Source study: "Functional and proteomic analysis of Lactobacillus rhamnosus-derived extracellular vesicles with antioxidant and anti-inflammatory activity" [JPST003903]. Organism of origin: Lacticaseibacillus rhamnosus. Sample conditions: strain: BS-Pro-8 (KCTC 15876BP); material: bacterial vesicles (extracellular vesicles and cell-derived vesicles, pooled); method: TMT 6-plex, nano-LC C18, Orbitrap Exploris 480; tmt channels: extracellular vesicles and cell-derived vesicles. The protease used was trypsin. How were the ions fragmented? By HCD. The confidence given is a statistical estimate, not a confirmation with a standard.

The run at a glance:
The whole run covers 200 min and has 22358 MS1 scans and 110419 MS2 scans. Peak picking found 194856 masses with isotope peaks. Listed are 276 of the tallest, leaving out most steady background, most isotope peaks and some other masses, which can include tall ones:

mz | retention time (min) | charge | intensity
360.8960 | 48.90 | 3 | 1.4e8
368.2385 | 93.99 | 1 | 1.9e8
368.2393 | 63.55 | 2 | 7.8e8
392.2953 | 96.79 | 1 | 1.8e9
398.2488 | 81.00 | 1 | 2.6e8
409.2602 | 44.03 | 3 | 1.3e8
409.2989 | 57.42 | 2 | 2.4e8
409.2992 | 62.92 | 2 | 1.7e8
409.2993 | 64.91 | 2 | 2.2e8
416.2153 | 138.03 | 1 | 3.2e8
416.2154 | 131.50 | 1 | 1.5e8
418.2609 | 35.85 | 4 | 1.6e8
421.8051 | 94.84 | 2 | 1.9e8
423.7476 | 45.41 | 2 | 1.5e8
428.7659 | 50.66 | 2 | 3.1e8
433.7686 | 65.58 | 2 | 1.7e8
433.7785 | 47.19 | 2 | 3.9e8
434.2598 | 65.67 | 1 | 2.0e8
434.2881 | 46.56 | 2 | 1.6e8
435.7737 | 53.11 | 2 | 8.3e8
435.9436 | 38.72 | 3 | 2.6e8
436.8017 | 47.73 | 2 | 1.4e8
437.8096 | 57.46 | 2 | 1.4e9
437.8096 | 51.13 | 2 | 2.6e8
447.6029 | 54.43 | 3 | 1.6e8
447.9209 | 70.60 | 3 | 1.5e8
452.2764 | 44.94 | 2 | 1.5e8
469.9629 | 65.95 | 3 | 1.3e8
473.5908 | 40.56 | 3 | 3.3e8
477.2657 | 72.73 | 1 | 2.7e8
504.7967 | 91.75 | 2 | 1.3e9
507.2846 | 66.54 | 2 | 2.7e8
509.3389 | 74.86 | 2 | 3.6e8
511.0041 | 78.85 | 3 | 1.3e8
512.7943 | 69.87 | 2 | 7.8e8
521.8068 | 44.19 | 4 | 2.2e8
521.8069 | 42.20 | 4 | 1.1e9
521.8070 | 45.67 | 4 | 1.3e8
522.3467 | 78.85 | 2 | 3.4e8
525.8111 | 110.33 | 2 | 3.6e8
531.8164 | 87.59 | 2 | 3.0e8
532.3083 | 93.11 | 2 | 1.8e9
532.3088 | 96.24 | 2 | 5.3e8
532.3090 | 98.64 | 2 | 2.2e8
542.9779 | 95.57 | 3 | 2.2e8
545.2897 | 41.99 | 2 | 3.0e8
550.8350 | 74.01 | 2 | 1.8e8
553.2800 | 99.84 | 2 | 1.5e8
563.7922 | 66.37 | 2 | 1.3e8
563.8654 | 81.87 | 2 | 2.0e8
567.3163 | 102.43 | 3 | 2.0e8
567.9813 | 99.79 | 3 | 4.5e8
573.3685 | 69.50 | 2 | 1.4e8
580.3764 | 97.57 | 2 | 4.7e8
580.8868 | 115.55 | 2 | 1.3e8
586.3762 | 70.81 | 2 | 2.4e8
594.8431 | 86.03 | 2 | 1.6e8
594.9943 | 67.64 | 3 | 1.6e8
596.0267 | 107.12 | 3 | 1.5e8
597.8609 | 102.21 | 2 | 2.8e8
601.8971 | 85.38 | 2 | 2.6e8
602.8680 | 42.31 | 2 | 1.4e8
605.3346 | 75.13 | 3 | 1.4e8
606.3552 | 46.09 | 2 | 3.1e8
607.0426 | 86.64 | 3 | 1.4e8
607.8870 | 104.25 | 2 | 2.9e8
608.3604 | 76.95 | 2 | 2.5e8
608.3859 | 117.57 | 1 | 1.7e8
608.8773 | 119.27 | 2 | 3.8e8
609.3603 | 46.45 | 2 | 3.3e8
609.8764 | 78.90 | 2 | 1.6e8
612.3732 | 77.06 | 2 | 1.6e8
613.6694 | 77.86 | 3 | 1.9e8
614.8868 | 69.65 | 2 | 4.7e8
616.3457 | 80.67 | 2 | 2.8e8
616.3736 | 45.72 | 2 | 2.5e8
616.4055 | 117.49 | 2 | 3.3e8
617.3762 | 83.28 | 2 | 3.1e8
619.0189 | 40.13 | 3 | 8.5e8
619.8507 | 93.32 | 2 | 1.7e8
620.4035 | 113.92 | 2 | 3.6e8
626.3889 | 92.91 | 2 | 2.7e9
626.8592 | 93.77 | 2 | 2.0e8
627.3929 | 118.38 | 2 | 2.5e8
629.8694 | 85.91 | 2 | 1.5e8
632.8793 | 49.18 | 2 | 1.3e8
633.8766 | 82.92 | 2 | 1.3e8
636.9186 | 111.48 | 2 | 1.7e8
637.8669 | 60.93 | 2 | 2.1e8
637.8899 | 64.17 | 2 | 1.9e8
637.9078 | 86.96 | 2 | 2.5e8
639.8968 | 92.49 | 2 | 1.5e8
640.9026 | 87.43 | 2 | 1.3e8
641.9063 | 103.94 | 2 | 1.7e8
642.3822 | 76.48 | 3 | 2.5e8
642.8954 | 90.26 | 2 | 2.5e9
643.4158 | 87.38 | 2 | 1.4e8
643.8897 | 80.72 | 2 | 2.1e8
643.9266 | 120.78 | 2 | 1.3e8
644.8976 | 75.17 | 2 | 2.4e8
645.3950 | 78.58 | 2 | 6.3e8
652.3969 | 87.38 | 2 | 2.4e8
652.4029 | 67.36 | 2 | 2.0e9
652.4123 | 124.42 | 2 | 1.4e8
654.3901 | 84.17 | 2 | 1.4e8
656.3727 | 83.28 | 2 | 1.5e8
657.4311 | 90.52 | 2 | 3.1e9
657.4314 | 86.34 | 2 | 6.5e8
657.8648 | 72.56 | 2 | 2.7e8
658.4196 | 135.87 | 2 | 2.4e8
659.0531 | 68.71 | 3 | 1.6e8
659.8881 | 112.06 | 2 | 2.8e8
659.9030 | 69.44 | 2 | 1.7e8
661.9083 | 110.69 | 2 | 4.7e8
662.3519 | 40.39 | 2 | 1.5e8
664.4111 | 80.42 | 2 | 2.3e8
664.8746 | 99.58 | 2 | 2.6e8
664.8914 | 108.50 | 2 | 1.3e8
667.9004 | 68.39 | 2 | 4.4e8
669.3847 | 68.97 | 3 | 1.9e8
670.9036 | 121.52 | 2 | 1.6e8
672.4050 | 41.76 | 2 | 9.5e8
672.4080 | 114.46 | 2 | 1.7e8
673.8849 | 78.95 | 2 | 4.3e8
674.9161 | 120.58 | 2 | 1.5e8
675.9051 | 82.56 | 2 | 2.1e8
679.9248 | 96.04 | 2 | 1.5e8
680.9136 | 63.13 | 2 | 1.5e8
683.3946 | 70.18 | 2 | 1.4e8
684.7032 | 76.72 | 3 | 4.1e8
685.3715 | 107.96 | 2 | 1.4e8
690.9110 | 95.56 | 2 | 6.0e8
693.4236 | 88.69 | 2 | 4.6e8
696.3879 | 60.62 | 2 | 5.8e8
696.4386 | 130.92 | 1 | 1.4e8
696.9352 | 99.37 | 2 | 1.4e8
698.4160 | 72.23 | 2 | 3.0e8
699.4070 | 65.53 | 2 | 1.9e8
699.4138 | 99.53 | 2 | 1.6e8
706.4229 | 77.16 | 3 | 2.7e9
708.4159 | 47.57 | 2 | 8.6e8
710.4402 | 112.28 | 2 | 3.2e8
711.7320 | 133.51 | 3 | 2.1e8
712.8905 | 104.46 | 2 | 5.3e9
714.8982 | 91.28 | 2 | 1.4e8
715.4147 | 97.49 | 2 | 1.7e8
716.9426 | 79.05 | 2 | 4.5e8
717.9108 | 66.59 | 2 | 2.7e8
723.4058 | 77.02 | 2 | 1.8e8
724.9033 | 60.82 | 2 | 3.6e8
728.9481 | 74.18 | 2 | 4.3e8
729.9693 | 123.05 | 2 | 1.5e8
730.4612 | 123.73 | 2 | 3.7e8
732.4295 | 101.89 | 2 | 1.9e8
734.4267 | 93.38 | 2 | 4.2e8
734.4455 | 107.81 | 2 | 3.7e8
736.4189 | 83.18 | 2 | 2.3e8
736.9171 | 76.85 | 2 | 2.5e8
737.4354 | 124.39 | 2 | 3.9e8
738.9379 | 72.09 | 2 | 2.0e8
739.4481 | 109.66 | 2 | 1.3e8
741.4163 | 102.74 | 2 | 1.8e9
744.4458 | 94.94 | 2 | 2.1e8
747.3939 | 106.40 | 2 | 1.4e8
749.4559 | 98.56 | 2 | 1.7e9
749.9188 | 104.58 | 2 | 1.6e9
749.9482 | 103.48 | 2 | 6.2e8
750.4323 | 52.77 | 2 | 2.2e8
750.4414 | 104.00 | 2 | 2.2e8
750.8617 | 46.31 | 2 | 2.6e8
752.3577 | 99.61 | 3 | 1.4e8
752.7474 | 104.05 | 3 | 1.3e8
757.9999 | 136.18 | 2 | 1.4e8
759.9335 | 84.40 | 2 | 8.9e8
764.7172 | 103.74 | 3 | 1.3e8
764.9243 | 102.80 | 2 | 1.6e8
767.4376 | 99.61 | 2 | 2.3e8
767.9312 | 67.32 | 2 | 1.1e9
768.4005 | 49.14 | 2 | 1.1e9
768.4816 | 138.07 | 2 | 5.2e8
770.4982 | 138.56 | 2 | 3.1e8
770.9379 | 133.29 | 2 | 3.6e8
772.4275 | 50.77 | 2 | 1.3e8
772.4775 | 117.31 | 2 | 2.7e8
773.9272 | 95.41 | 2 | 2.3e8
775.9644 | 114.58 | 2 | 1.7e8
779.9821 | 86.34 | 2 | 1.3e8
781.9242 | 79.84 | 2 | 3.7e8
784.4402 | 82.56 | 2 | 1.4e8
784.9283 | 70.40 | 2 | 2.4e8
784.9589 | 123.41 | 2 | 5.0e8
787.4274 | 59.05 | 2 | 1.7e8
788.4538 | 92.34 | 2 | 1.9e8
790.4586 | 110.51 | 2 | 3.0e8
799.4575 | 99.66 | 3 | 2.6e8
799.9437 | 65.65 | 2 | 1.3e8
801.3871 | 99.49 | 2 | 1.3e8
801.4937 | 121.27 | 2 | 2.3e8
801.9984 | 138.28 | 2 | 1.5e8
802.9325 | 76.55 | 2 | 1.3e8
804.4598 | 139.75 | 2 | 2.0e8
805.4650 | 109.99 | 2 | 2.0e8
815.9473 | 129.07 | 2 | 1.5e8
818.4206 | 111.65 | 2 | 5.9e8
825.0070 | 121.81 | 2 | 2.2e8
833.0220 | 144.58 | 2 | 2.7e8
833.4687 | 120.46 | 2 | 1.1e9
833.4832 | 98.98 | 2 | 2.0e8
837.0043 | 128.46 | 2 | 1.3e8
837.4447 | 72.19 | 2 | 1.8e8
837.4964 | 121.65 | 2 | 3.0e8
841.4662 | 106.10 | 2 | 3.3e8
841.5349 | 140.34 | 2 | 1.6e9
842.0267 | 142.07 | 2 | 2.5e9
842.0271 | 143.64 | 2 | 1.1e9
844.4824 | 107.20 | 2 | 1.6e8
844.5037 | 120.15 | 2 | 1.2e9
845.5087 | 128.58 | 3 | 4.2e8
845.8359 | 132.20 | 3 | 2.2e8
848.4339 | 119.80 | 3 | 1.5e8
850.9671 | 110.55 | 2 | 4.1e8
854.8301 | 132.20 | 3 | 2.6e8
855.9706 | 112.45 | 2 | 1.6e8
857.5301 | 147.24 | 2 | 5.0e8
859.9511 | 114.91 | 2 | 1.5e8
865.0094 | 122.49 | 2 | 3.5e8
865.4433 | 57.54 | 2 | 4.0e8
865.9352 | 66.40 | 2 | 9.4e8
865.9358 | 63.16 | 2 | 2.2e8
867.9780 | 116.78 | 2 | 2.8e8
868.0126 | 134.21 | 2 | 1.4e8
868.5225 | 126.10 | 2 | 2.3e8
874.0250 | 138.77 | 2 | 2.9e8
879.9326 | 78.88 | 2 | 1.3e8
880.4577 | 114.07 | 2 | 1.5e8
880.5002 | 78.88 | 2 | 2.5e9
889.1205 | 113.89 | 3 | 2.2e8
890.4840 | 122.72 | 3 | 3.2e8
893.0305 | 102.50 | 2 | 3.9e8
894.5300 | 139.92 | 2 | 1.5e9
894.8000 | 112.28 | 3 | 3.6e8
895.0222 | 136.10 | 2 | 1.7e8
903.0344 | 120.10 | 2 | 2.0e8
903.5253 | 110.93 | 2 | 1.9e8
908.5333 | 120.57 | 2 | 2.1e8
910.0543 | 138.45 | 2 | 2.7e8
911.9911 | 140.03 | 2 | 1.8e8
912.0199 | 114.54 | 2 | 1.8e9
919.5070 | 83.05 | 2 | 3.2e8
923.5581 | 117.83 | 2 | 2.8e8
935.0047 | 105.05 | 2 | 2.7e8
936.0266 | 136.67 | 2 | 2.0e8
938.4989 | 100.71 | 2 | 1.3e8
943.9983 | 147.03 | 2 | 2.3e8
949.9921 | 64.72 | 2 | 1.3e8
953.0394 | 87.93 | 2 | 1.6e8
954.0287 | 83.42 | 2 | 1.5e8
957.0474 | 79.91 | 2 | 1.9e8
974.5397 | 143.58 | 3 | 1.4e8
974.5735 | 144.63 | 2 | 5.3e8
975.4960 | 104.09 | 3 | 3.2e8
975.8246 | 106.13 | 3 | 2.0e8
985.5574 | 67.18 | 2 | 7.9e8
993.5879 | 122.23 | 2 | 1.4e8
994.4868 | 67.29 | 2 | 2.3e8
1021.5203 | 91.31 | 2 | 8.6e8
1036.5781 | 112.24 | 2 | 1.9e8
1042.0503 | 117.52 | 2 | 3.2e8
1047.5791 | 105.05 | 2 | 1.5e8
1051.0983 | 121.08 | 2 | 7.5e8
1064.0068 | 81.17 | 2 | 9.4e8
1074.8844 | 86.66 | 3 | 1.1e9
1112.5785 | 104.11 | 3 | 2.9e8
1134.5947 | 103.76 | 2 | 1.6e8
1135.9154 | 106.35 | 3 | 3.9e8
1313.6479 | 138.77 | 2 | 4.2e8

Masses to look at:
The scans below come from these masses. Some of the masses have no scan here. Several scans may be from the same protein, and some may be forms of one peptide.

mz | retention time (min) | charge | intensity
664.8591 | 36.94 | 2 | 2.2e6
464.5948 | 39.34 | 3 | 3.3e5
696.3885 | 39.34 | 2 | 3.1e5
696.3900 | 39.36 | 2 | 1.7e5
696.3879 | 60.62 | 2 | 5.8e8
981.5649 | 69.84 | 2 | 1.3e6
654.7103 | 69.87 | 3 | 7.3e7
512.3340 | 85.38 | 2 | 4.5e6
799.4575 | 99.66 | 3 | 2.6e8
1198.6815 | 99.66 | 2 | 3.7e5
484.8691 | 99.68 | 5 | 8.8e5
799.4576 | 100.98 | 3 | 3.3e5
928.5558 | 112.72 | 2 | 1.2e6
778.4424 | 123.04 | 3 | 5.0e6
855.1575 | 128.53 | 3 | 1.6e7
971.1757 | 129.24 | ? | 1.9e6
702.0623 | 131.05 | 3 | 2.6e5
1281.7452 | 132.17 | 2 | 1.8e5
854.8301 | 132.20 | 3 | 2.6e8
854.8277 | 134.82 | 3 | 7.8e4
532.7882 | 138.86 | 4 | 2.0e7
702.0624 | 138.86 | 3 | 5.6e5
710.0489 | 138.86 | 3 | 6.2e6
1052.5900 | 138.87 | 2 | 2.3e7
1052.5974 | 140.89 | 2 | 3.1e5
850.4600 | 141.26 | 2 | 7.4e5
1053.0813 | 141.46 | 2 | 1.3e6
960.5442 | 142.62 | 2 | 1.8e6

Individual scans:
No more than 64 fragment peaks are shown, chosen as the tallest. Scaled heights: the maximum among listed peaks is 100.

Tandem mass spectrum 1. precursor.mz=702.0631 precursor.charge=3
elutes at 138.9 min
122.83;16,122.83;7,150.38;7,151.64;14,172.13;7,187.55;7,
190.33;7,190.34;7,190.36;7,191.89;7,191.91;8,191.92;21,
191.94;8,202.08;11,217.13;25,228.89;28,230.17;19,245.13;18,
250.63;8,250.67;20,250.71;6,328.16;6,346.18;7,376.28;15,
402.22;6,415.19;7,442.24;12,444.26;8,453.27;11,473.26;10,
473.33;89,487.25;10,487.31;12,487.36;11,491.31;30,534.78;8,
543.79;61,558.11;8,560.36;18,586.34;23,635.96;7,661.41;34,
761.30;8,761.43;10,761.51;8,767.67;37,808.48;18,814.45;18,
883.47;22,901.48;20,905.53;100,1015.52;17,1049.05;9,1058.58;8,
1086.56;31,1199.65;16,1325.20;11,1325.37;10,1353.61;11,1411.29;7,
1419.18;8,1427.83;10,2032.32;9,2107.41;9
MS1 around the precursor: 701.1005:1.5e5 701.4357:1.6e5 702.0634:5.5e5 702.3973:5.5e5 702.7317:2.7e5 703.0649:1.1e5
Call: (tmt)-GDAIDLSNALPFTSPK(tmt)
Confidence: 0.99
Other candidates: none close
Matched peaks:
m/z 202.08: int(SN)
m/z 217.13: int(PF-CO)
m/z 230.17: intact tag
m/z 245.13: int(PF)
m/z 328.16: int(PFT-H2O)
m/z 346.18: int(PFT)
m/z 376.28: y1
m/z 402.22: b2
m/z 444.26: y6-H2O^2+
m/z 453.27: y6^2+
m/z 473.26: b3
m/z 473.33: y2
m/z 560.36: y3
m/z 586.34: b4
m/z 661.41: y4
m/z 808.48: y5
m/z 814.45: b6
m/z 883.47: b7-H2O
m/z 901.48: b7
m/z 905.53: y6
m/z 1015.52: b8
m/z 1058.58: a9
m/z 1086.56: b9
m/z 1199.65: b10

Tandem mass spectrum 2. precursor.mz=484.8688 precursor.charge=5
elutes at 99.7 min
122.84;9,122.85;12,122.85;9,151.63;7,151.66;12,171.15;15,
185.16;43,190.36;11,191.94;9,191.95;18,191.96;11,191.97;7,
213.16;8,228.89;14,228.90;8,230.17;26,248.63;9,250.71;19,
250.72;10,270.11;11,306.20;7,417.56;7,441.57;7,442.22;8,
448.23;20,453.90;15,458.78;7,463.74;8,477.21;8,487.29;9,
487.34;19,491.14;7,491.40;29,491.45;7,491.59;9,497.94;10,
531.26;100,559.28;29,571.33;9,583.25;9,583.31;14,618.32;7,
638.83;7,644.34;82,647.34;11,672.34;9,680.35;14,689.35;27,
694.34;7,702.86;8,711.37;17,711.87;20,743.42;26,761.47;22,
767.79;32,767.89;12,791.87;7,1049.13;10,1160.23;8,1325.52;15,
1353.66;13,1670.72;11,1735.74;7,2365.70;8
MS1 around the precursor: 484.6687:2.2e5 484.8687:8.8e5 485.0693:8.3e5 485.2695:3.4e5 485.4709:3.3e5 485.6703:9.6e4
Call: (tmt)-DADLVVITAGAPQK(tmt)PGETR with an aluminium ion in place of three protons (+23.958 Da) (unlocalised)
Confidence: 0.40
Other candidates: none close
Matched peaks:
m/z 230.17: intact tag
m/z 531.26: b3
m/z 583.25: y5
m/z 583.31: y8^2+
m/z 638.83: y10-NH3^2+
m/z 644.34: b4
m/z 647.34: y10^2+
m/z 743.42: b5

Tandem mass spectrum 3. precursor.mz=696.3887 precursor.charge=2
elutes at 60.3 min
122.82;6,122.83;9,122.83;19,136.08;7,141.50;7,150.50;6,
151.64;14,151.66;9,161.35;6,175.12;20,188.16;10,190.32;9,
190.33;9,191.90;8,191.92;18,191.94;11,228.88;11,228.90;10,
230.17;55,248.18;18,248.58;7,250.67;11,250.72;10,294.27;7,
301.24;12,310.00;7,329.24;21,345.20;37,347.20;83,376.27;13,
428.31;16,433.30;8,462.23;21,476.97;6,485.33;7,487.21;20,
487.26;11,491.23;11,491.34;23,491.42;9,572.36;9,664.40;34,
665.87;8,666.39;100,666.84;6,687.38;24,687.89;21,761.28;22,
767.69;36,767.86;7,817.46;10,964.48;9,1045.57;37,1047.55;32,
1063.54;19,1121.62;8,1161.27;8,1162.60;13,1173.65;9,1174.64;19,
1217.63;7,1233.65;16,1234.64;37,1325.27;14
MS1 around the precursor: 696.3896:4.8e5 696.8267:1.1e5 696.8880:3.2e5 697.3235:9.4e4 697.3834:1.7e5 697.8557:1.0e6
Call: (tmt)-VVGSGTSLDTAR
Confidence: 0.99
Other candidates: none close
Matched peaks:
m/z 175.12: y1
m/z 230.17: intact tag
m/z 301.24: a1
m/z 329.24: b1
m/z 347.20: y3
m/z 428.31: b2
m/z 462.23: y4
m/z 485.33: b3
m/z 572.36: b4
m/z 687.38: precursor-H2O^2+
m/z 817.46: b7
m/z 964.48: y10
m/z 1045.57: b9
m/z 1063.54: y11

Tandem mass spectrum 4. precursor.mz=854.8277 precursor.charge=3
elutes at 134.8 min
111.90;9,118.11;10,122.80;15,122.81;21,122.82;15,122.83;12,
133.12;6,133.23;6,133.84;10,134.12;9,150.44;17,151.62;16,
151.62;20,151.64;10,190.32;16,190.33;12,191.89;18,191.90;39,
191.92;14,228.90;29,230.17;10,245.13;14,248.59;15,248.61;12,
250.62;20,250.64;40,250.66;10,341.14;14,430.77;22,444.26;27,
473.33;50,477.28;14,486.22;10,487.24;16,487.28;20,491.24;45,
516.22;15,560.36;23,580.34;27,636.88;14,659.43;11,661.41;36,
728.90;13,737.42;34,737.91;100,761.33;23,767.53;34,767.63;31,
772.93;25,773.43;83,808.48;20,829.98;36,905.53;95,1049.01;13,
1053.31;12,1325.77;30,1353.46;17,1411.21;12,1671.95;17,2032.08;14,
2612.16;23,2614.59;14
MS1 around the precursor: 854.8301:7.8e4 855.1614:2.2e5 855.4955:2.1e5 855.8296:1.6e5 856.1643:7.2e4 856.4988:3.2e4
Relative to scan 1, this peptide measures about 458.29 Da heavier. Recurring here: scan 1's y2, y3, y4, y5 and y6.
Call: (tmt)-TK(tmt)GDAIDLSNALPFTSPK(tmt)
Confidence: 0.99
Other candidates: none close
Matched peaks:
m/z 230.17: intact tag
m/z 430.77: b4^2+
m/z 444.26: y6-H2O^2+
m/z 473.33: y2
m/z 560.36: y3
m/z 580.34: b7^2+
m/z 636.88: b8^2+
m/z 661.41: y4
m/z 728.90: b10-NH3^2+
m/z 737.42: b10^2+
m/z 772.93: b11^2+
m/z 808.48: y5
m/z 905.53: y6

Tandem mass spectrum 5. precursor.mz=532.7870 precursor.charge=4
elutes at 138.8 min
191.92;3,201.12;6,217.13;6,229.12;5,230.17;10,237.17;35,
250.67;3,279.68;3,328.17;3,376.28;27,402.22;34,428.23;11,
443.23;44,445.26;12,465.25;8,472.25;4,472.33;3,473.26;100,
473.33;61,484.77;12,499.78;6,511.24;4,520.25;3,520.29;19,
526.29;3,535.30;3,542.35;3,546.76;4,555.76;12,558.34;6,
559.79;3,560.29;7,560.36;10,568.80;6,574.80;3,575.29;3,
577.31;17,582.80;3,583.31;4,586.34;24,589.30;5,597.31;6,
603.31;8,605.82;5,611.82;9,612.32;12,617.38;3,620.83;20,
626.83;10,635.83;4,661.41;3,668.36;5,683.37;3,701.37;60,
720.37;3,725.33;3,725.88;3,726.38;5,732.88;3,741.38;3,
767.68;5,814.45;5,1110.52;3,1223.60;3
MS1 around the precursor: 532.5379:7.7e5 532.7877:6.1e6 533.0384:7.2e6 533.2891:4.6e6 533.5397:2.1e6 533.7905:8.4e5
Relative to scan 1, the neutral mass is about 23.95 Da heavier. The peaks in common include that scan's b2, b3, b4, y1, y2, y3 and y4. Moved by the same mass: scan 1's b9 to 1110.52, b10 to 1223.60.
Call: (tmt)-GDAIDLSNALPFTSPK(tmt) with an aluminium ion in place of three protons (+23.958 Da) (unlocalised)
Confidence: 0.90
Other candidates: none close
Matched peaks:
m/z 201.12: int(LS)
m/z 230.17: intact tag
m/z 237.17: y2^2+
m/z 376.28: y1
m/z 402.22: b2
m/z 445.26: a3
m/z 473.26: b3
m/z 473.33: y2
m/z 542.35: y3-H2O
m/z 558.34: a4
m/z 560.36: y3
m/z 586.34: b4
m/z 661.41: y4
m/z 725.33: b5
m/z 1110.52: b9
m/z 1223.60: b10

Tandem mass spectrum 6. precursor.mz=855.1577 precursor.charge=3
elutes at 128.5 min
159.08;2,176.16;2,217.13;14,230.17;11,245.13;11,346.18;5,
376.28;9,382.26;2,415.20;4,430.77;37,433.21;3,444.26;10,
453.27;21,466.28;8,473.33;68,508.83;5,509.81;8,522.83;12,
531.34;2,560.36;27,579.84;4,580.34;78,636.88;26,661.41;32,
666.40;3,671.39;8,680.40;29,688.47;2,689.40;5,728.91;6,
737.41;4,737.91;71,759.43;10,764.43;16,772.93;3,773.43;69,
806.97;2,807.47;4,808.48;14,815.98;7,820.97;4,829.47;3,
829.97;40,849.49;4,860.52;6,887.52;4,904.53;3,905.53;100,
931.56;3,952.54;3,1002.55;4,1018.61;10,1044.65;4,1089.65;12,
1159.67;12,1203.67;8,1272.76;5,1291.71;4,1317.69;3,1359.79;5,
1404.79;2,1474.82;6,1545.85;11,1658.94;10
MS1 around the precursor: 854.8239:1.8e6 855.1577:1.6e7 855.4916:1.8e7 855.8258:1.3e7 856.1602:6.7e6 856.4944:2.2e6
Relative to scan 4, the neutral mass is about 0.99 Da heavier. Shared peaks include scan 4's b4^2+, b7^2+, b8^2+, y2, y3, y4, y5 and y6. Shifted by that mass, divided by the ion's charge: scan 4's b10^2+ to 737.91, b11^2+ to 773.43.
Call: (tmt)-TK(tmt)GDAIDLSN(deam)ALPFTSPK(tmt)
Confidence: 0.99
Other candidates: none close
Matched peaks:
m/z 217.13: int(PF-CO)
m/z 230.17: intact tag
m/z 245.13: int(PF)
m/z 346.18: int(PFT)
m/z 376.28: y1
m/z 430.77: b4^2+
m/z 433.21: int(PFTS)
m/z 444.26: y6-H2O^2+
m/z 453.27: y6^2+
m/z 466.28: b5^2+
m/z 473.33: y2
m/z 509.81: y7^2+
m/z 522.83: b6^2+
m/z 560.36: y3
m/z 580.34: b7^2+
m/z 636.88: b8^2+
m/z 661.41: y4
m/z 671.39: b9-H2O^2+
m/z 680.40: b9^2+
m/z 688.47: b2
m/z 728.91: b10-H2O^2+
m/z 737.91: b10^2+
m/z 764.43: b11-H2O^2+
m/z 773.43: b11^2+
m/z 808.48: y5
m/z 820.97: b12-H2O^2+
m/z 829.97: b12^2+
m/z 860.52: b4
m/z 887.52: y6-H2O
m/z 905.53: y6
m/z 931.56: b5
m/z 1002.55: b15^2+
m/z 1018.61: y7
m/z 1044.65: b6
m/z 1089.65: y8
m/z 1159.67: b7
m/z 1272.76: b8
m/z 1291.71: y10
m/z 1359.79: b9
m/z 1404.79: y11
m/z 1474.82: b10
m/z 1545.85: b11
m/z 1658.94: b12

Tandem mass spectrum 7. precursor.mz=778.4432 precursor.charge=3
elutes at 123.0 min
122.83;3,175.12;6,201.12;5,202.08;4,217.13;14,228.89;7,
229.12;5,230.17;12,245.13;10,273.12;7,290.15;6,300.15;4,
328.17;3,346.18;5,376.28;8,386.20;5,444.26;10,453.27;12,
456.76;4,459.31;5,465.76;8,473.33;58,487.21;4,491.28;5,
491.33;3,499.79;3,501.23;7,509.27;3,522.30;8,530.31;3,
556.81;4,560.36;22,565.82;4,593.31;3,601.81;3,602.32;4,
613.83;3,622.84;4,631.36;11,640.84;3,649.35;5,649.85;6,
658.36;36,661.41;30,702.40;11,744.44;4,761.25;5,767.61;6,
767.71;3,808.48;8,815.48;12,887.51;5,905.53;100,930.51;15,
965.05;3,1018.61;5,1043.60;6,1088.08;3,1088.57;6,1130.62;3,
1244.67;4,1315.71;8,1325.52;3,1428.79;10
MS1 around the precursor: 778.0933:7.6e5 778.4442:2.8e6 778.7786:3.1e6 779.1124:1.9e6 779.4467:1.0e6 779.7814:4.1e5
Relative to scan 4, the neutral mass is about 229.15 Da lighter. Shared peaks include scan 4's y2, y3, y4, y5 and y6. Moved by the same mass, divided by the ion's charge: scan 4's b7^2+ to 465.76, b8^2+ to 522.30, b10^2+ to 622.84, b11^2+ to 658.36.
Call: TK(tmt)GDAIDLSNALPFTSPK(tmt)
Confidence: 0.99
Other candidates: none close
Matched peaks:
m/z 201.12: int(LS)
m/z 202.08: int(SN)
m/z 217.13: int(PF-CO)
m/z 229.12: int(ID)
m/z 230.17: intact tag
m/z 245.13: int(PF)
m/z 273.12: int(SNA)
m/z 300.15: int(DAI)
m/z 328.17: int(PFT-H2O)
m/z 346.18: int(PFT)
m/z 376.28: y1
m/z 386.20: int(LSNA)
m/z 444.26: y6-H2O^2+
m/z 453.27: y6^2+
m/z 456.76: b7-H2O^2+
m/z 459.31: b2
m/z 465.76: b7^2+
m/z 473.33: y2
m/z 522.30: b8^2+
m/z 530.31: int(K(tmt)GD)
m/z 556.81: b9-H2O^2+
m/z 560.36: y3
m/z 565.82: b9^2+
m/z 613.83: b10-H2O^2+
m/z 622.84: b10^2+
m/z 631.36: b4
m/z 649.35: b11-H2O^2+
m/z 649.85: b11-NH3^2+
m/z 658.36: b11^2+
m/z 661.41: y4
m/z 702.40: b5
m/z 808.48: y5
m/z 815.48: b6
m/z 887.51: y6-H2O
m/z 905.53: y6
m/z 930.51: b7
m/z 1018.61: y7
m/z 1043.60: b8
m/z 1130.62: b9
m/z 1244.67: b10
m/z 1315.71: b11
m/z 1428.79: b12

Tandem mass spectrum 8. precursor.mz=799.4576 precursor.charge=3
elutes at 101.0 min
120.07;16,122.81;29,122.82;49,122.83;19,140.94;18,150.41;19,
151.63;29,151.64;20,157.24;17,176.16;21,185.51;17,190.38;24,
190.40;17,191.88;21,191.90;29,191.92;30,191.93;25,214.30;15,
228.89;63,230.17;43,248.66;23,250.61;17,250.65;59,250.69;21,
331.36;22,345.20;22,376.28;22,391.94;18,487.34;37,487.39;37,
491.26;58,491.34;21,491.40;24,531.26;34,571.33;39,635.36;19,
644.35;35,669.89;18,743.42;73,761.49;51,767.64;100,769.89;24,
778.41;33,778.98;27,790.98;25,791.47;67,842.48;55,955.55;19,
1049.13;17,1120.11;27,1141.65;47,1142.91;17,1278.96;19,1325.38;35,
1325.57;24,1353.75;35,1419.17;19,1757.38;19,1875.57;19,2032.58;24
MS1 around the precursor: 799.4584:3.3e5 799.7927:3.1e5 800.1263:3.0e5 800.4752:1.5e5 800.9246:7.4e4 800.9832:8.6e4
Call: (tmt)-DADLVVITAGAPQK(tmt)PGETR
Confidence: 0.90
Other candidates: none close
Matched peaks:
m/z 230.17: intact tag
m/z 345.20: b1
m/z 531.26: b3
m/z 571.33: y8^2+
m/z 635.36: y10^2+
m/z 644.35: b4
m/z 743.42: b5
m/z 842.48: b6
m/z 955.55: b7
m/z 1141.65: y8

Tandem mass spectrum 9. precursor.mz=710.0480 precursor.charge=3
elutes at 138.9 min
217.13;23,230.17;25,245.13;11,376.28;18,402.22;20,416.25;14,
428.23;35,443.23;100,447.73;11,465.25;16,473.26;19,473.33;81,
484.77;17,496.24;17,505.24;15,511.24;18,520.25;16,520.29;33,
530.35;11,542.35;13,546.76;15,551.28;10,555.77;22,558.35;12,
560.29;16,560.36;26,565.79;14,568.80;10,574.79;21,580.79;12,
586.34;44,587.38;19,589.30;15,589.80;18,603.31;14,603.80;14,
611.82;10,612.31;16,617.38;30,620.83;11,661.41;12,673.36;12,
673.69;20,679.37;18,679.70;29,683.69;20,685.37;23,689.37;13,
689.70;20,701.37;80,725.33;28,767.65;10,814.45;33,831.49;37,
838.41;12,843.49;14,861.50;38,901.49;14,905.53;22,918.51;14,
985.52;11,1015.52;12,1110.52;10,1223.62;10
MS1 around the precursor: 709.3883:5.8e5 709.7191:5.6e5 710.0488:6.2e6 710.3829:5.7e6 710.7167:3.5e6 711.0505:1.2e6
Same neutral mass and time as scan 5, whose b3, b4, b5, b9, b10, y2, y3 and y4 are here too. So it is probably the same peptide, though this scan can't settle it alone.
Call: unknown

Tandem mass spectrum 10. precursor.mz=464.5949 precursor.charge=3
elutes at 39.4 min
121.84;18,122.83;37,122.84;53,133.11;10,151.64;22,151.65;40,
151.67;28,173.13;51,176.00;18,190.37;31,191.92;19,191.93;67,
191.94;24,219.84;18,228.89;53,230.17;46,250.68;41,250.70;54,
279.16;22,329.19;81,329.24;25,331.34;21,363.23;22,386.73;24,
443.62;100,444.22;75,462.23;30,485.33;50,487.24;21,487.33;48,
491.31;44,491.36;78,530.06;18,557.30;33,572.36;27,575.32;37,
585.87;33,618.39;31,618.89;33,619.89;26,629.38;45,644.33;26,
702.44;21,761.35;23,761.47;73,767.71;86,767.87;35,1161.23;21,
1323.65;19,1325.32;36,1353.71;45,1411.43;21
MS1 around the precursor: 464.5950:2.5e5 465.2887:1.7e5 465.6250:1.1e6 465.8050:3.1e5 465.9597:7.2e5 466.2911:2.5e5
The same neutral mass as scan 3, at another charge, but 21 min earlier. Recurring here: scan 3's b1, b3, b4 and y4.
Call: (tmt)-VVGSGTSLDTAR
Confidence: 0.99
Other candidates: none close
Matched peaks:
m/z 230.17: intact tag
m/z 279.16: y5-H2O^2+
m/z 329.19: y3-H2O
m/z 329.24: b1
m/z 444.22: y4-H2O
m/z 462.23: y4
m/z 485.33: b3
m/z 557.30: y5-H2O
m/z 572.36: b4
m/z 575.32: y5
m/z 629.38: b5
m/z 644.33: y6-H2O

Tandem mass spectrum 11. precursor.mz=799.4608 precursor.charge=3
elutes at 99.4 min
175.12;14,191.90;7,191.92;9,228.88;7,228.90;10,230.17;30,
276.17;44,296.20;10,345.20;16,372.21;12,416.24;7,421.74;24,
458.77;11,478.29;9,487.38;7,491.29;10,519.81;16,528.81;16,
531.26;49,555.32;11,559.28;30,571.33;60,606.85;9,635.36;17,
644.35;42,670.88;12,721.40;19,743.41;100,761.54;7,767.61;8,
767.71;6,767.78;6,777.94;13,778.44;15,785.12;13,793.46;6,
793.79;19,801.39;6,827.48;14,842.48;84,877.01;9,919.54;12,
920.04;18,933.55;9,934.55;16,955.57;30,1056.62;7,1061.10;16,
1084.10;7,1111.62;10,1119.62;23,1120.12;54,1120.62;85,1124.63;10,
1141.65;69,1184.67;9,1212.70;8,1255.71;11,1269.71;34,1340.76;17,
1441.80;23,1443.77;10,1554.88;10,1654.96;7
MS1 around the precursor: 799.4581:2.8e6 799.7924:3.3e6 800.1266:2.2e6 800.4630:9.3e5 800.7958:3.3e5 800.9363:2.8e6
The same precursor as scan 8, but 2 min earlier. Shared peaks include scan 8's b3, b4, b5, b6, b7, y8, y8^2+ and y10^2+.
Call: (tmt)-DADLVVITAGAPQK(tmt)PGETR
Confidence: 0.99
Other candidates: none close
Matched peaks:
m/z 175.12: y1
m/z 230.17: intact tag
m/z 276.17: y2
m/z 345.20: b1
m/z 416.24: b2
m/z 458.77: y6^2+
m/z 531.26: b3
m/z 559.28: y5
m/z 571.33: y8^2+
m/z 606.85: y9^2+
m/z 635.36: y10^2+
m/z 644.35: b4
m/z 670.88: y11^2+
m/z 721.40: y12^2+
m/z 743.41: b5
m/z 777.94: y13^2+
m/z 778.44: y13^2+ M+1
m/z 793.46: precursor-H2O^3+
m/z 793.79: precursor-NH3^3+
m/z 827.48: y14^2+
m/z 842.48: b6
m/z 877.01: y15^2+
m/z 919.54: b14^2+
m/z 920.04: b14^2+ M+1
m/z 933.55: y16^2+
m/z 955.57: b7
m/z 1056.62: b8
m/z 1061.10: b17^2+
m/z 1111.62: b18^2+
m/z 1124.63: y8-NH3
m/z 1141.65: y8
m/z 1184.67: b10
m/z 1212.70: y9
m/z 1255.71: b11
m/z 1269.71: y10
m/z 1340.76: y11
m/z 1441.80: y12
m/z 1554.88: y13

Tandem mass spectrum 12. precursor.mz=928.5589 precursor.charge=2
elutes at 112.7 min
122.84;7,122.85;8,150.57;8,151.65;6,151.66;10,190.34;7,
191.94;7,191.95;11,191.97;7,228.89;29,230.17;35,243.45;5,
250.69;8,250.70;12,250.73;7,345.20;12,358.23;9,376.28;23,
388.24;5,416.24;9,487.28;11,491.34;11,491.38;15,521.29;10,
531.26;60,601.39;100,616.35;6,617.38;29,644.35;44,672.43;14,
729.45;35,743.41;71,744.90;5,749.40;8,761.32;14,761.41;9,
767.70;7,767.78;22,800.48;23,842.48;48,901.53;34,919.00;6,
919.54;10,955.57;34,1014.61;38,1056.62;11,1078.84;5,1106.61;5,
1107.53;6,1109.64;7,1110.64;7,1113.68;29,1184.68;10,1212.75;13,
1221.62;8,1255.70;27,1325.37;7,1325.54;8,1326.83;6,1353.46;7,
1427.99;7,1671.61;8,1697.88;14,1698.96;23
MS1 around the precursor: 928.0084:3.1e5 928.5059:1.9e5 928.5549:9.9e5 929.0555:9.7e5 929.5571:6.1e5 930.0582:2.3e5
Relative to scan 8, the neutral mass is about 540.25 Da lighter. Shared peaks include that scan's b1, b3, b4, b5, b6 and b7. Shifted by that mass: scan 8's y8 to 601.39 (y3 here).
Call: (tmt)-DADLVVITAGAPQK(tmt)
Confidence: 0.90
Other candidates: none close
Matched peaks:
m/z 230.17: intact tag
m/z 345.20: b1
m/z 376.28: y1
m/z 388.24: a2
m/z 416.24: b2
m/z 531.26: b3
m/z 601.39: y3
m/z 616.35: a4
m/z 644.35: b4
m/z 672.43: y4
m/z 729.45: y5
m/z 743.41: b5
m/z 800.48: y6
m/z 842.48: b6
m/z 901.53: y7
m/z 919.54: precursor-H2O^2+
m/z 955.57: b7
m/z 1014.61: y8
m/z 1056.62: b8
m/z 1109.64: b9-H2O
m/z 1110.64: b9-H2O M+1
m/z 1113.68: y9
m/z 1184.68: b10
m/z 1212.75: y10
m/z 1255.70: b11

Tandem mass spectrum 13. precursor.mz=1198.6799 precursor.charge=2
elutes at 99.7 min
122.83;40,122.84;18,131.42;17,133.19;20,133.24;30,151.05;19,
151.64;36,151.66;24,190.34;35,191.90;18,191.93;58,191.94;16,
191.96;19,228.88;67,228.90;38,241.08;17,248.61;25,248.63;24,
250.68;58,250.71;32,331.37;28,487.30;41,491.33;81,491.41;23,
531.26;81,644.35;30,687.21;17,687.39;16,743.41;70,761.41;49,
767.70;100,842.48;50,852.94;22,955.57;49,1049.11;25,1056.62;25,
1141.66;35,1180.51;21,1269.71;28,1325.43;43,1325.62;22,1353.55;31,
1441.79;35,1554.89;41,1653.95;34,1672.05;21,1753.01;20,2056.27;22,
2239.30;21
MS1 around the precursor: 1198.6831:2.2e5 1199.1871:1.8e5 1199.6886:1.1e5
The same neutral mass as scan 8, in a different charge state. Recurring here: that scan's b3, b4, b5, b6, b7 and y8.
Call: (tmt)-DADLVVITAGAPQK(tmt)PGETR
Confidence: 0.90
Other candidates: none close
Matched peaks:
m/z 531.26: b3
m/z 644.35: b4
m/z 743.41: b5
m/z 842.48: b6
m/z 955.57: b7
m/z 1056.62: b8
m/z 1141.66: y8
m/z 1269.71: y10
m/z 1441.79: y12
m/z 1554.89: y13
m/z 1653.95: y14
m/z 1753.01: y15

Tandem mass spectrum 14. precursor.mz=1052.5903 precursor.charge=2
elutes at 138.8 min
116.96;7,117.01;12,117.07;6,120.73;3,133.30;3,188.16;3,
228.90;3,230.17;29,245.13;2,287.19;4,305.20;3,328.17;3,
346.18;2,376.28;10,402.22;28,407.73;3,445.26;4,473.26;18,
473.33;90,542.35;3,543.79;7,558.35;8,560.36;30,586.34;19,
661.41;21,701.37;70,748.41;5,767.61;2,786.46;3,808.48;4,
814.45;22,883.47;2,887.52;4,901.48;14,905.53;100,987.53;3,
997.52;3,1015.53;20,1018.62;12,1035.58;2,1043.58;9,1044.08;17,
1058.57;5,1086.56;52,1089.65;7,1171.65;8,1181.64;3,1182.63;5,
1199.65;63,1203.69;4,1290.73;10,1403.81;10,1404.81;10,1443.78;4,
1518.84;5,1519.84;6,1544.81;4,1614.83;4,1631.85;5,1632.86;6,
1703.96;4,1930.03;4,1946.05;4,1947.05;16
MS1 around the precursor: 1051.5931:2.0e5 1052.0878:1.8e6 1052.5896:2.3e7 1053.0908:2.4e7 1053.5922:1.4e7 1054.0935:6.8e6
Same neutral mass as scan 1, at another charge and at about the same time. The peaks in common include that scan's b9, b10, y1, y2, y3, y4, y5 and y6.
Call: (tmt)-GDAIDLSNALPFTSPK(tmt)
Confidence: 0.99
Other candidates: none close
Matched peaks:
m/z 230.17: intact tag
m/z 245.13: int(PF)
m/z 287.19: b1
m/z 328.17: int(PFT-H2O)
m/z 346.18: int(PFT)
m/z 376.28: y1
m/z 402.22: b2
m/z 445.26: a3
m/z 473.26: b3
m/z 473.33: y2
m/z 542.35: y3-H2O
m/z 558.35: a4
m/z 560.36: y3
m/z 586.34: b4
m/z 661.41: y4
m/z 701.37: b5
m/z 786.46: a6
m/z 808.48: y5
m/z 814.45: b6
m/z 883.47: b7-H2O
m/z 887.52: y6-H2O
m/z 901.48: b7
m/z 905.53: y6
m/z 987.53: a8
m/z 997.52: b8-H2O
m/z 1015.53: b8
m/z 1018.62: y7
m/z 1043.58: precursor-H2O^2+
m/z 1044.08: precursor-NH3^2+
m/z 1058.57: a9
m/z 1086.56: b9
m/z 1089.65: y8
m/z 1171.65: a10
m/z 1181.64: b10-H2O
m/z 1182.63: b10-NH3
m/z 1199.65: b10
m/z 1203.69: y9
m/z 1290.73: y10
m/z 1403.81: y11
m/z 1404.81: y11 M+1
m/z 1443.78: b12
m/z 1518.84: y12
m/z 1519.84: y12 M+1
m/z 1544.81: b13
m/z 1614.83: b14-NH3
m/z 1631.85: b14
m/z 1632.86: b14 M+1

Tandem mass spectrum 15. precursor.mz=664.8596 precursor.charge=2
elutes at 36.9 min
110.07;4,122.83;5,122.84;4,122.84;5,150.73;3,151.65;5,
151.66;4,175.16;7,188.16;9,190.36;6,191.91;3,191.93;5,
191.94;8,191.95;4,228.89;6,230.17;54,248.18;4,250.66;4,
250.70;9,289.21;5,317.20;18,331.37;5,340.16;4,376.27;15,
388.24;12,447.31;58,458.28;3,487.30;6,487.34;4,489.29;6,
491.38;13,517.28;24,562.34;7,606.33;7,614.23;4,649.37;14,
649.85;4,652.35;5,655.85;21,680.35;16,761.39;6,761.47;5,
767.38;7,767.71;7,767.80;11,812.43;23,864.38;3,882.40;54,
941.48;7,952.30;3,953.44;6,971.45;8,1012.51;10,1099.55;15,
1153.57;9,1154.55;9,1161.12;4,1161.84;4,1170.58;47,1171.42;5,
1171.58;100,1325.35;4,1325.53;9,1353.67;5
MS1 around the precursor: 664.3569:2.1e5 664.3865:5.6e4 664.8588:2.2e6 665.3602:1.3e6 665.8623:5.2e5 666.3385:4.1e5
Call: (tmt)-SAEYSDAK(tmt)
Confidence: 0.99
Other candidates: none close
Matched peaks:
m/z 230.17: intact tag
m/z 289.21: a1
m/z 317.20: b1
m/z 376.27: y1
m/z 388.24: b2
m/z 447.31: y2
m/z 489.29: a3
m/z 517.28: b3
m/z 562.34: y3
m/z 649.37: y4
m/z 652.35: a4
m/z 655.85: precursor-H2O^2+
m/z 680.35: b4
m/z 767.38: b5
m/z 812.43: y5
m/z 882.40: b6
m/z 941.48: y6
m/z 953.44: b7
m/z 1012.51: y7

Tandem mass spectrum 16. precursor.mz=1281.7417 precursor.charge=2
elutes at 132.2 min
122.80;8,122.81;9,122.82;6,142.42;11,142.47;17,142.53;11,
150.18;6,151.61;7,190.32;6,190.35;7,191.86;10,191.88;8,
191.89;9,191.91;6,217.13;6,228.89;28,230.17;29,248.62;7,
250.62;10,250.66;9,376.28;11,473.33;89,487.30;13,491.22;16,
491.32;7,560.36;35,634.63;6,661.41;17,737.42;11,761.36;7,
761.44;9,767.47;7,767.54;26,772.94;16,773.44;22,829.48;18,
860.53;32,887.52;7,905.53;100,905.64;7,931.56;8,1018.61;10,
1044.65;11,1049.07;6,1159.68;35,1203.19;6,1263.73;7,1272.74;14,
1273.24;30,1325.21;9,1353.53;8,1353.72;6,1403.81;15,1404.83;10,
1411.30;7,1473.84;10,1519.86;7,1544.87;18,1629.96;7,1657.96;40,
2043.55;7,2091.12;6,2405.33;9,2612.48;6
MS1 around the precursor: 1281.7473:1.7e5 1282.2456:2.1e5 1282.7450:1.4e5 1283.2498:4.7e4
The same neutral mass as scan 4, in a different charge state, but 3 min earlier. Shared peaks include scan 4's b10^2+, b11^2+, y2, y3, y4 and y6.
Call: (tmt)-TK(tmt)GDAIDLSNALPFTSPK(tmt)
Confidence: 0.99
Other candidates: none close
Matched peaks:
m/z 230.17: intact tag
m/z 376.28: y1
m/z 473.33: y2
m/z 560.36: y3
m/z 661.41: y4
m/z 737.42: b10^2+
m/z 772.94: b11^2+
m/z 773.44: b11^2+ M+1
m/z 829.48: b12^2+
m/z 860.53: b4
m/z 887.52: y6-H2O
m/z 905.53: y6
m/z 931.56: b5
m/z 1018.61: y7
m/z 1044.65: b6
m/z 1159.68: b7
m/z 1273.24: precursor-NH3^2+
m/z 1403.81: y11
m/z 1473.84: b10
m/z 1544.87: b11
m/z 1629.96: a12
m/z 1657.96: b12

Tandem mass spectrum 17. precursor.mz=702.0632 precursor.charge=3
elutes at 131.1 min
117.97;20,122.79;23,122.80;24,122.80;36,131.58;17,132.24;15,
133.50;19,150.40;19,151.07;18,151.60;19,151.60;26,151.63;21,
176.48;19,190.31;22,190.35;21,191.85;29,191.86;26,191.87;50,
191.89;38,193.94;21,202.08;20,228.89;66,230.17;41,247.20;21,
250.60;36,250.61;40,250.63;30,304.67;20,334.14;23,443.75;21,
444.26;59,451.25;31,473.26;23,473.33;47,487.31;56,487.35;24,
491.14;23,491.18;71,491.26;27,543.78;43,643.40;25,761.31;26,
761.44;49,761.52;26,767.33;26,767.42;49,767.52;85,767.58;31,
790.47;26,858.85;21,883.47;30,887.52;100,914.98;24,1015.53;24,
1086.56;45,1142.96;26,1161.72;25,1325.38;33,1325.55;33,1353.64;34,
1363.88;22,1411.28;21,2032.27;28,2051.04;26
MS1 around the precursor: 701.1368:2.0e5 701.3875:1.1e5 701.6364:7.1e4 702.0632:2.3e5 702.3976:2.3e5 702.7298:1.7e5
Same precursor as scan 1, but 8 min earlier. The peaks in common include scan 1's b3, b8, b9 and y2.
Call: (tmt)-GDAIDLSNALPFTSPK(tmt)
Confidence: 0.90
Other candidates: none close
Matched peaks:
m/z 230.17: intact tag
m/z 444.26: y6-H2O^2+
m/z 473.26: b3
m/z 473.33: y2
m/z 643.40: y4-H2O
m/z 790.47: y5-H2O
m/z 883.47: b7-H2O
m/z 887.52: y6-H2O
m/z 1015.53: b8
m/z 1086.56: b9

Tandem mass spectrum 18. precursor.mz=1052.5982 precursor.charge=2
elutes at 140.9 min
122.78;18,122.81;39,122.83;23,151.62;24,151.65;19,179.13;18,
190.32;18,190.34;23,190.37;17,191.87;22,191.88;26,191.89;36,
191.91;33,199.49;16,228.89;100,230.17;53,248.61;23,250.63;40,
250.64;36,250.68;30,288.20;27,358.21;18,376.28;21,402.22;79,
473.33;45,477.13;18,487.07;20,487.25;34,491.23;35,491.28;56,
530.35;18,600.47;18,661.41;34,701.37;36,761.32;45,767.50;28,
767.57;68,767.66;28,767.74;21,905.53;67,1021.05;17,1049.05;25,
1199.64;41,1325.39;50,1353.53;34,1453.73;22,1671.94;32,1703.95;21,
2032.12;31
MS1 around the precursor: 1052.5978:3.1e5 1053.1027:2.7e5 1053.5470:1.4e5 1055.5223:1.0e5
Same neutral mass as scan 1, at another charge, but 2 min later. Recurring here: that scan's b2, b10, y1, y2, y4 and y6.
Call: (tmt)-GDAIDLSNALPFTSPK(tmt)
Confidence: 0.90
Other candidates: none close
Matched peaks:
m/z 230.17: intact tag
m/z 376.28: y1
m/z 402.22: b2
m/z 473.33: y2
m/z 661.41: y4
m/z 701.37: b5
m/z 905.53: y6
m/z 1199.64: b10

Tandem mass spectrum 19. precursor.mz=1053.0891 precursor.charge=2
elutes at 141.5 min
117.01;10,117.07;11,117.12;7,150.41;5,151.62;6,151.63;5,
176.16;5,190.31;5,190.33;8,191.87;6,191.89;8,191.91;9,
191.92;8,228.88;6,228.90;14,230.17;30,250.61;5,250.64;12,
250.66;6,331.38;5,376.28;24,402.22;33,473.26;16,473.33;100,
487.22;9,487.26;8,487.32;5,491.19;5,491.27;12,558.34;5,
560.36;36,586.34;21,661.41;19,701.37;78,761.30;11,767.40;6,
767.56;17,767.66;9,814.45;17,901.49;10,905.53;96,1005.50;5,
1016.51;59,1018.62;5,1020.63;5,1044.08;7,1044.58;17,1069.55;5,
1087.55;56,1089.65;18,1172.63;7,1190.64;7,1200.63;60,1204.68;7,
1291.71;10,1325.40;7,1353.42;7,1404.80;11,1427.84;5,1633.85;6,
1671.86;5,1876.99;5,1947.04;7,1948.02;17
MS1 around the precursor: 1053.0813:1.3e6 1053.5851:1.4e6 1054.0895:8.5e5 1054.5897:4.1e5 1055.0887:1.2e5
Compared with scan 18, the neutral mass is about 0.98 Da heavier. Shared peaks include scan 18's b2, b5, y1, y2, y4 and y6. Moved by the same mass: that scan's b10 to 1200.63.
Call: (tmt)-GDAIDLSN(deam)ALPFTSPK(tmt)
Confidence: 0.90
Other candidates: none close
Matched peaks:
m/z 230.17: intact tag
m/z 376.28: y1
m/z 402.22: b2
m/z 473.26: b3
m/z 473.33: y2
m/z 558.34: a4
m/z 560.36: y3
m/z 586.34: b4
m/z 661.41: y4
m/z 701.37: b5
m/z 814.45: b6
m/z 901.49: b7
m/z 905.53: y6
m/z 1016.51: b8
m/z 1018.62: y7
m/z 1044.08: precursor-H2O^2+
m/z 1044.58: precursor-H2O^2+ M+1
m/z 1087.55: b9
m/z 1089.65: y8
m/z 1172.63: a10
m/z 1200.63: b10
m/z 1204.68: y9
m/z 1291.71: y10
m/z 1404.80: y11

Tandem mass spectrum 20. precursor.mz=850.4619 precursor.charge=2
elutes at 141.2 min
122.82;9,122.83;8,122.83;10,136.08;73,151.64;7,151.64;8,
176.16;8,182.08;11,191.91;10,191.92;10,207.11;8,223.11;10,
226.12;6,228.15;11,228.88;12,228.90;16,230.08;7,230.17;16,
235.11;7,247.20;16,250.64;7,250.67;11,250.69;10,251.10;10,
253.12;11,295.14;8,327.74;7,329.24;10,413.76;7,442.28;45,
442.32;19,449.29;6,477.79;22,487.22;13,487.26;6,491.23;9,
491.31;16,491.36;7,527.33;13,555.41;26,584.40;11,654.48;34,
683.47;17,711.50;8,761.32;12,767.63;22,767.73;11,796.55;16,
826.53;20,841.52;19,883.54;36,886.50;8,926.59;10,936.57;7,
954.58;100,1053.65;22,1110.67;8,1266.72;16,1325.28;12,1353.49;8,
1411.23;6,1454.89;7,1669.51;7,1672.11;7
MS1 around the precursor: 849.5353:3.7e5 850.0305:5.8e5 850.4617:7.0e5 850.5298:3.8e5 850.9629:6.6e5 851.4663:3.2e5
Call: (tmt)-VILVGDGAVGSSYAY
Confidence: 0.99
Other candidates: none close
Matched peaks:
m/z 136.08: imm Y
m/z 182.08: y1
m/z 223.11: int(SY-CO)
m/z 230.08: int(GDG)
m/z 230.17: intact tag
m/z 235.11: y2-H2O
m/z 251.10: int(SY)
m/z 253.12: y2
m/z 329.24: b1
m/z 442.32: b2
m/z 555.41: b3
m/z 654.48: b4
m/z 711.50: b5
m/z 826.53: b6
m/z 883.54: b7
m/z 926.59: a8
m/z 936.57: b8-H2O
m/z 954.58: b8
m/z 1053.65: b9
m/z 1110.67: b10
m/z 1266.72: b12-H2O

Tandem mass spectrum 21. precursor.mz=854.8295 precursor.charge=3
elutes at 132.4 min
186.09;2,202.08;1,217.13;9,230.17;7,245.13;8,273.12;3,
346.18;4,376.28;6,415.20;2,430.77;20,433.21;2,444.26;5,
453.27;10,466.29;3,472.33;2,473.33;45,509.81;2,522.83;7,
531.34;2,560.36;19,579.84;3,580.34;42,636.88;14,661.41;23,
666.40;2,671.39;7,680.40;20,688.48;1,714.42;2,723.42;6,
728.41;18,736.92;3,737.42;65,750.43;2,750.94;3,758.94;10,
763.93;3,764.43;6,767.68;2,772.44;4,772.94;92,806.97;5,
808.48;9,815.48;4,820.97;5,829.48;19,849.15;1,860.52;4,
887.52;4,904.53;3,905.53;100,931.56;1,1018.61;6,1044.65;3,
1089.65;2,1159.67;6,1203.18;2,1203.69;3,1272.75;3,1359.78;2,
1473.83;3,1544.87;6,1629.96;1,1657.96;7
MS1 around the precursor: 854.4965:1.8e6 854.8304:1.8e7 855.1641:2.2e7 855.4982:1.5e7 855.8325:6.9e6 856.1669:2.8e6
Same neutral mass as scan 16, in a different charge state and at about the same time. Shared peaks include that scan's b12, b12^2+, y1, y2, y3, y4, y6 and y7.
Call: (tmt)-TK(tmt)GDAIDLSNALPFTSPK(tmt)
Confidence: 0.99
Other candidates: none close
Matched peaks:
m/z 186.09: int(NA)
m/z 202.08: int(SN)
m/z 217.13: int(PF-CO)
m/z 230.17: intact tag
m/z 245.13: int(PF)
m/z 273.12: int(SNA)
m/z 346.18: int(PFT)
m/z 376.28: y1
m/z 430.77: b4^2+
m/z 433.21: int(PFTS)
m/z 444.26: y6-H2O^2+
m/z 453.27: y6^2+
m/z 466.29: b5^2+
m/z 473.33: y2
m/z 509.81: y7^2+
m/z 522.83: b6^2+
m/z 560.36: y3
m/z 580.34: b7^2+
m/z 636.88: b8^2+
m/z 661.41: y4
m/z 671.39: b9-H2O^2+
m/z 680.40: b9^2+
m/z 688.48: b2
m/z 728.41: b10-H2O^2+
m/z 737.42: b10^2+
m/z 763.93: b11-H2O^2+
m/z 764.43: b11-NH3^2+
m/z 772.94: b11^2+
m/z 808.48: y5
m/z 820.97: b12-NH3^2+
m/z 829.48: b12^2+
m/z 849.15: precursor-NH3^3+
m/z 860.52: b4
m/z 887.52: y6-H2O
m/z 905.53: y6
m/z 931.56: b5
m/z 1018.61: y7
m/z 1044.65: b6
m/z 1089.65: y8
m/z 1159.67: b7
m/z 1203.69: y9
m/z 1272.75: b8
m/z 1359.78: b9
m/z 1473.83: b10
m/z 1544.87: b11
m/z 1629.96: a12
m/z 1657.96: b12

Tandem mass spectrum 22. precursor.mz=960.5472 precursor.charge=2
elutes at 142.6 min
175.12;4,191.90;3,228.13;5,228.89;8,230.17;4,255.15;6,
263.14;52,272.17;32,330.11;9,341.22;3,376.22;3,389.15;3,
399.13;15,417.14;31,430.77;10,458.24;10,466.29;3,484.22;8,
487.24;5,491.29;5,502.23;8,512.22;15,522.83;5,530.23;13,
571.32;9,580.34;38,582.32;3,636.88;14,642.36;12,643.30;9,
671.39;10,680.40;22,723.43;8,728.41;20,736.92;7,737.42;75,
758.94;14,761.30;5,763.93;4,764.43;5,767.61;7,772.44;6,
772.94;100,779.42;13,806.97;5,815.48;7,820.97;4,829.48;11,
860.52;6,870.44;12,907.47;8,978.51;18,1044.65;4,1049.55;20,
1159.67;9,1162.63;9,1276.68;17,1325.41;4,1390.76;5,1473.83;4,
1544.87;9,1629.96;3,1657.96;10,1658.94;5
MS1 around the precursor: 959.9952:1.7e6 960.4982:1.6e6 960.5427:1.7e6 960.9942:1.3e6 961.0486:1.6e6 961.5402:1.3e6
Compared with scan 4, this peptide measures about 642.38 Da lighter. Shared peaks include scan 4's b7^2+, b8^2+, b10^2+ and b11^2+.
Call: (tmt)-TK(tmt)GDAIDLSNALPF
Confidence: 0.99
Other candidates: none close
Matched peaks:
m/z 230.17: intact tag
m/z 263.14: y2
m/z 376.22: y3
m/z 580.34: b7^2+
m/z 636.88: b8^2+
m/z 671.39: b9-H2O^2+
m/z 680.40: b9^2+
m/z 728.41: b10-H2O^2+
m/z 737.42: b10^2+
m/z 763.93: b11-H2O^2+
m/z 764.43: b11-NH3^2+
m/z 772.94: b11^2+
m/z 820.97: b12-NH3^2+
m/z 829.48: b12^2+
m/z 860.52: b4
m/z 1044.65: b6
m/z 1159.67: b7
m/z 1473.83: b10
m/z 1544.87: b11
m/z 1629.96: a12
m/z 1657.96: b12

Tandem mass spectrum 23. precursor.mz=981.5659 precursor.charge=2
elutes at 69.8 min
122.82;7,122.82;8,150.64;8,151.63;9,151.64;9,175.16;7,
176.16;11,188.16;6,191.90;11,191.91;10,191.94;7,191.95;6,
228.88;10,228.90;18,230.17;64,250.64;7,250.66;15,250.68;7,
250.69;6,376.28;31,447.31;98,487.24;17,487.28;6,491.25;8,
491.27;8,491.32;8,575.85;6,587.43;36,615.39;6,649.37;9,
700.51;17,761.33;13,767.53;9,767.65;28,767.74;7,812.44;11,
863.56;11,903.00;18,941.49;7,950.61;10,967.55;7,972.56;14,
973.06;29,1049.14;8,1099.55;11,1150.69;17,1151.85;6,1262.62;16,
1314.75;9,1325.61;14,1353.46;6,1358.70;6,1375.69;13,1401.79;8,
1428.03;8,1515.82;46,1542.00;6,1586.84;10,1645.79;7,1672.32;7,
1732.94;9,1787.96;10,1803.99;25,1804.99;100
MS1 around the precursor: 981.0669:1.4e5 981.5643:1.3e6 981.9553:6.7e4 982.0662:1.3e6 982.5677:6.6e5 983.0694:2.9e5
Compared with scan 15, this peptide measures about 633.41 Da heavier. Recurring here: scan 15's y1, y2, y4, y5 and y6. Moved by the same mass: that scan's b1 to 950.61 (b4 here), b3 to 1150.69 (b6 here), b6 to 1515.82 (b9 here), b7 to 1586.84 (b10 here).
Call: (tmt)-K(tmt)IYSAEYSDAK(tmt)
Confidence: 0.99
Other candidates: none close
Matched peaks:
m/z 230.17: intact tag
m/z 376.28: y1
m/z 447.31: y2
m/z 575.85: b6^2+
m/z 587.43: b1
m/z 649.37: y4
m/z 700.51: b2
m/z 812.44: y5
m/z 863.56: b3
m/z 941.49: y6
m/z 950.61: b4
m/z 972.56: precursor-H2O^2+
m/z 973.06: precursor-NH3^2+
m/z 1099.55: y8
m/z 1150.69: b6
m/z 1262.62: y9
m/z 1375.69: y10
m/z 1515.82: b9
m/z 1586.84: b10

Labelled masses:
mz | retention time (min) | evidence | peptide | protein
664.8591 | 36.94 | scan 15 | (tmt)-SAEYSDAK(tmt) | ldh
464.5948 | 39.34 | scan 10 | (tmt)-VVGSGTSLDTAR | ldh
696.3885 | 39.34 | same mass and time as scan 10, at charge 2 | (tmt)-VVGSGTSLDTAR | ldh
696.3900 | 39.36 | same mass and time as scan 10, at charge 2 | (tmt)-VVGSGTSLDTAR | ldh
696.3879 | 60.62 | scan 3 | (tmt)-VVGSGTSLDTAR | ldh
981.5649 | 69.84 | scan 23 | (tmt)-K(tmt)IYSAEYSDAK(tmt) | ldh
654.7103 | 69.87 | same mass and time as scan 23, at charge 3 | (tmt)-K(tmt)IYSAEYSDAK(tmt) | ldh
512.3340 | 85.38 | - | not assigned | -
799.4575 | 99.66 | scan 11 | (tmt)-DADLVVITAGAPQK(tmt)PGETR | ldh
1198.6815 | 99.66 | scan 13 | (tmt)-DADLVVITAGAPQK(tmt)PGETR | ldh
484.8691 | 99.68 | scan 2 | (tmt)-DADLVVITAGAPQK(tmt)PGETR, carrying an aluminium ion in place of three protons (+23.958 Da) at an undetermined site (only a guess) | ldh, if the peptide is right
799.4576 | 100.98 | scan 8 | (tmt)-DADLVVITAGAPQK(tmt)PGETR | ldh
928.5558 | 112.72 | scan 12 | (tmt)-DADLVVITAGAPQK(tmt) | ldh
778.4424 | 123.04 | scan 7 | TK(tmt)GDAIDLSNALPFTSPK(tmt) | ldh
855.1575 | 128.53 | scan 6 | (tmt)-TK(tmt)GDAIDLSN(deam)ALPFTSPK(tmt) | ldh
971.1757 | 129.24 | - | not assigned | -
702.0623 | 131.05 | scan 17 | (tmt)-GDAIDLSNALPFTSPK(tmt) | ldh
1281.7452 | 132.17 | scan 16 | (tmt)-TK(tmt)GDAIDLSNALPFTSPK(tmt) | ldh
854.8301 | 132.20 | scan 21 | (tmt)-TK(tmt)GDAIDLSNALPFTSPK(tmt) | ldh
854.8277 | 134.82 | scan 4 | (tmt)-TK(tmt)GDAIDLSNALPFTSPK(tmt) | ldh
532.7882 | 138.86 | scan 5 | (tmt)-GDAIDLSNALPFTSPK(tmt) with an aluminium ion in place of three protons (+23.958 Da); the site is not settled | ldh
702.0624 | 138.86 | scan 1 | (tmt)-GDAIDLSNALPFTSPK(tmt) | ldh
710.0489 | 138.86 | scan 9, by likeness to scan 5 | (tmt)-GDAIDLSNALPFTSPK(tmt) with an aluminium ion in place of three protons (+23.958 Da) (unlocalised) | ldh
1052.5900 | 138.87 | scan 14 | (tmt)-GDAIDLSNALPFTSPK(tmt) | ldh
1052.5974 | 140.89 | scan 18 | (tmt)-GDAIDLSNALPFTSPK(tmt) | ldh
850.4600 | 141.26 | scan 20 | (tmt)-VILVGDGAVGSSYAY | ldh
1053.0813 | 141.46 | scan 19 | (tmt)-GDAIDLSN(deam)ALPFTSPK(tmt) | ldh
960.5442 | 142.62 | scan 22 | (tmt)-TK(tmt)GDAIDLSNALPF | ldh

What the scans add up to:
- Scans 1, 3, 4, 5, 6, 7, 8, 10, 11, 12, 13, 14, 15, 16, 17, 18, 19, 20, 21, 22 and 23: 9 peptides of L-lactate dehydrogenase (ldh, A0AAX0JZY7). These scans cover residues 21-35, 56-103 and 155-166 of its 335 residues. Scan 2 may belong here too.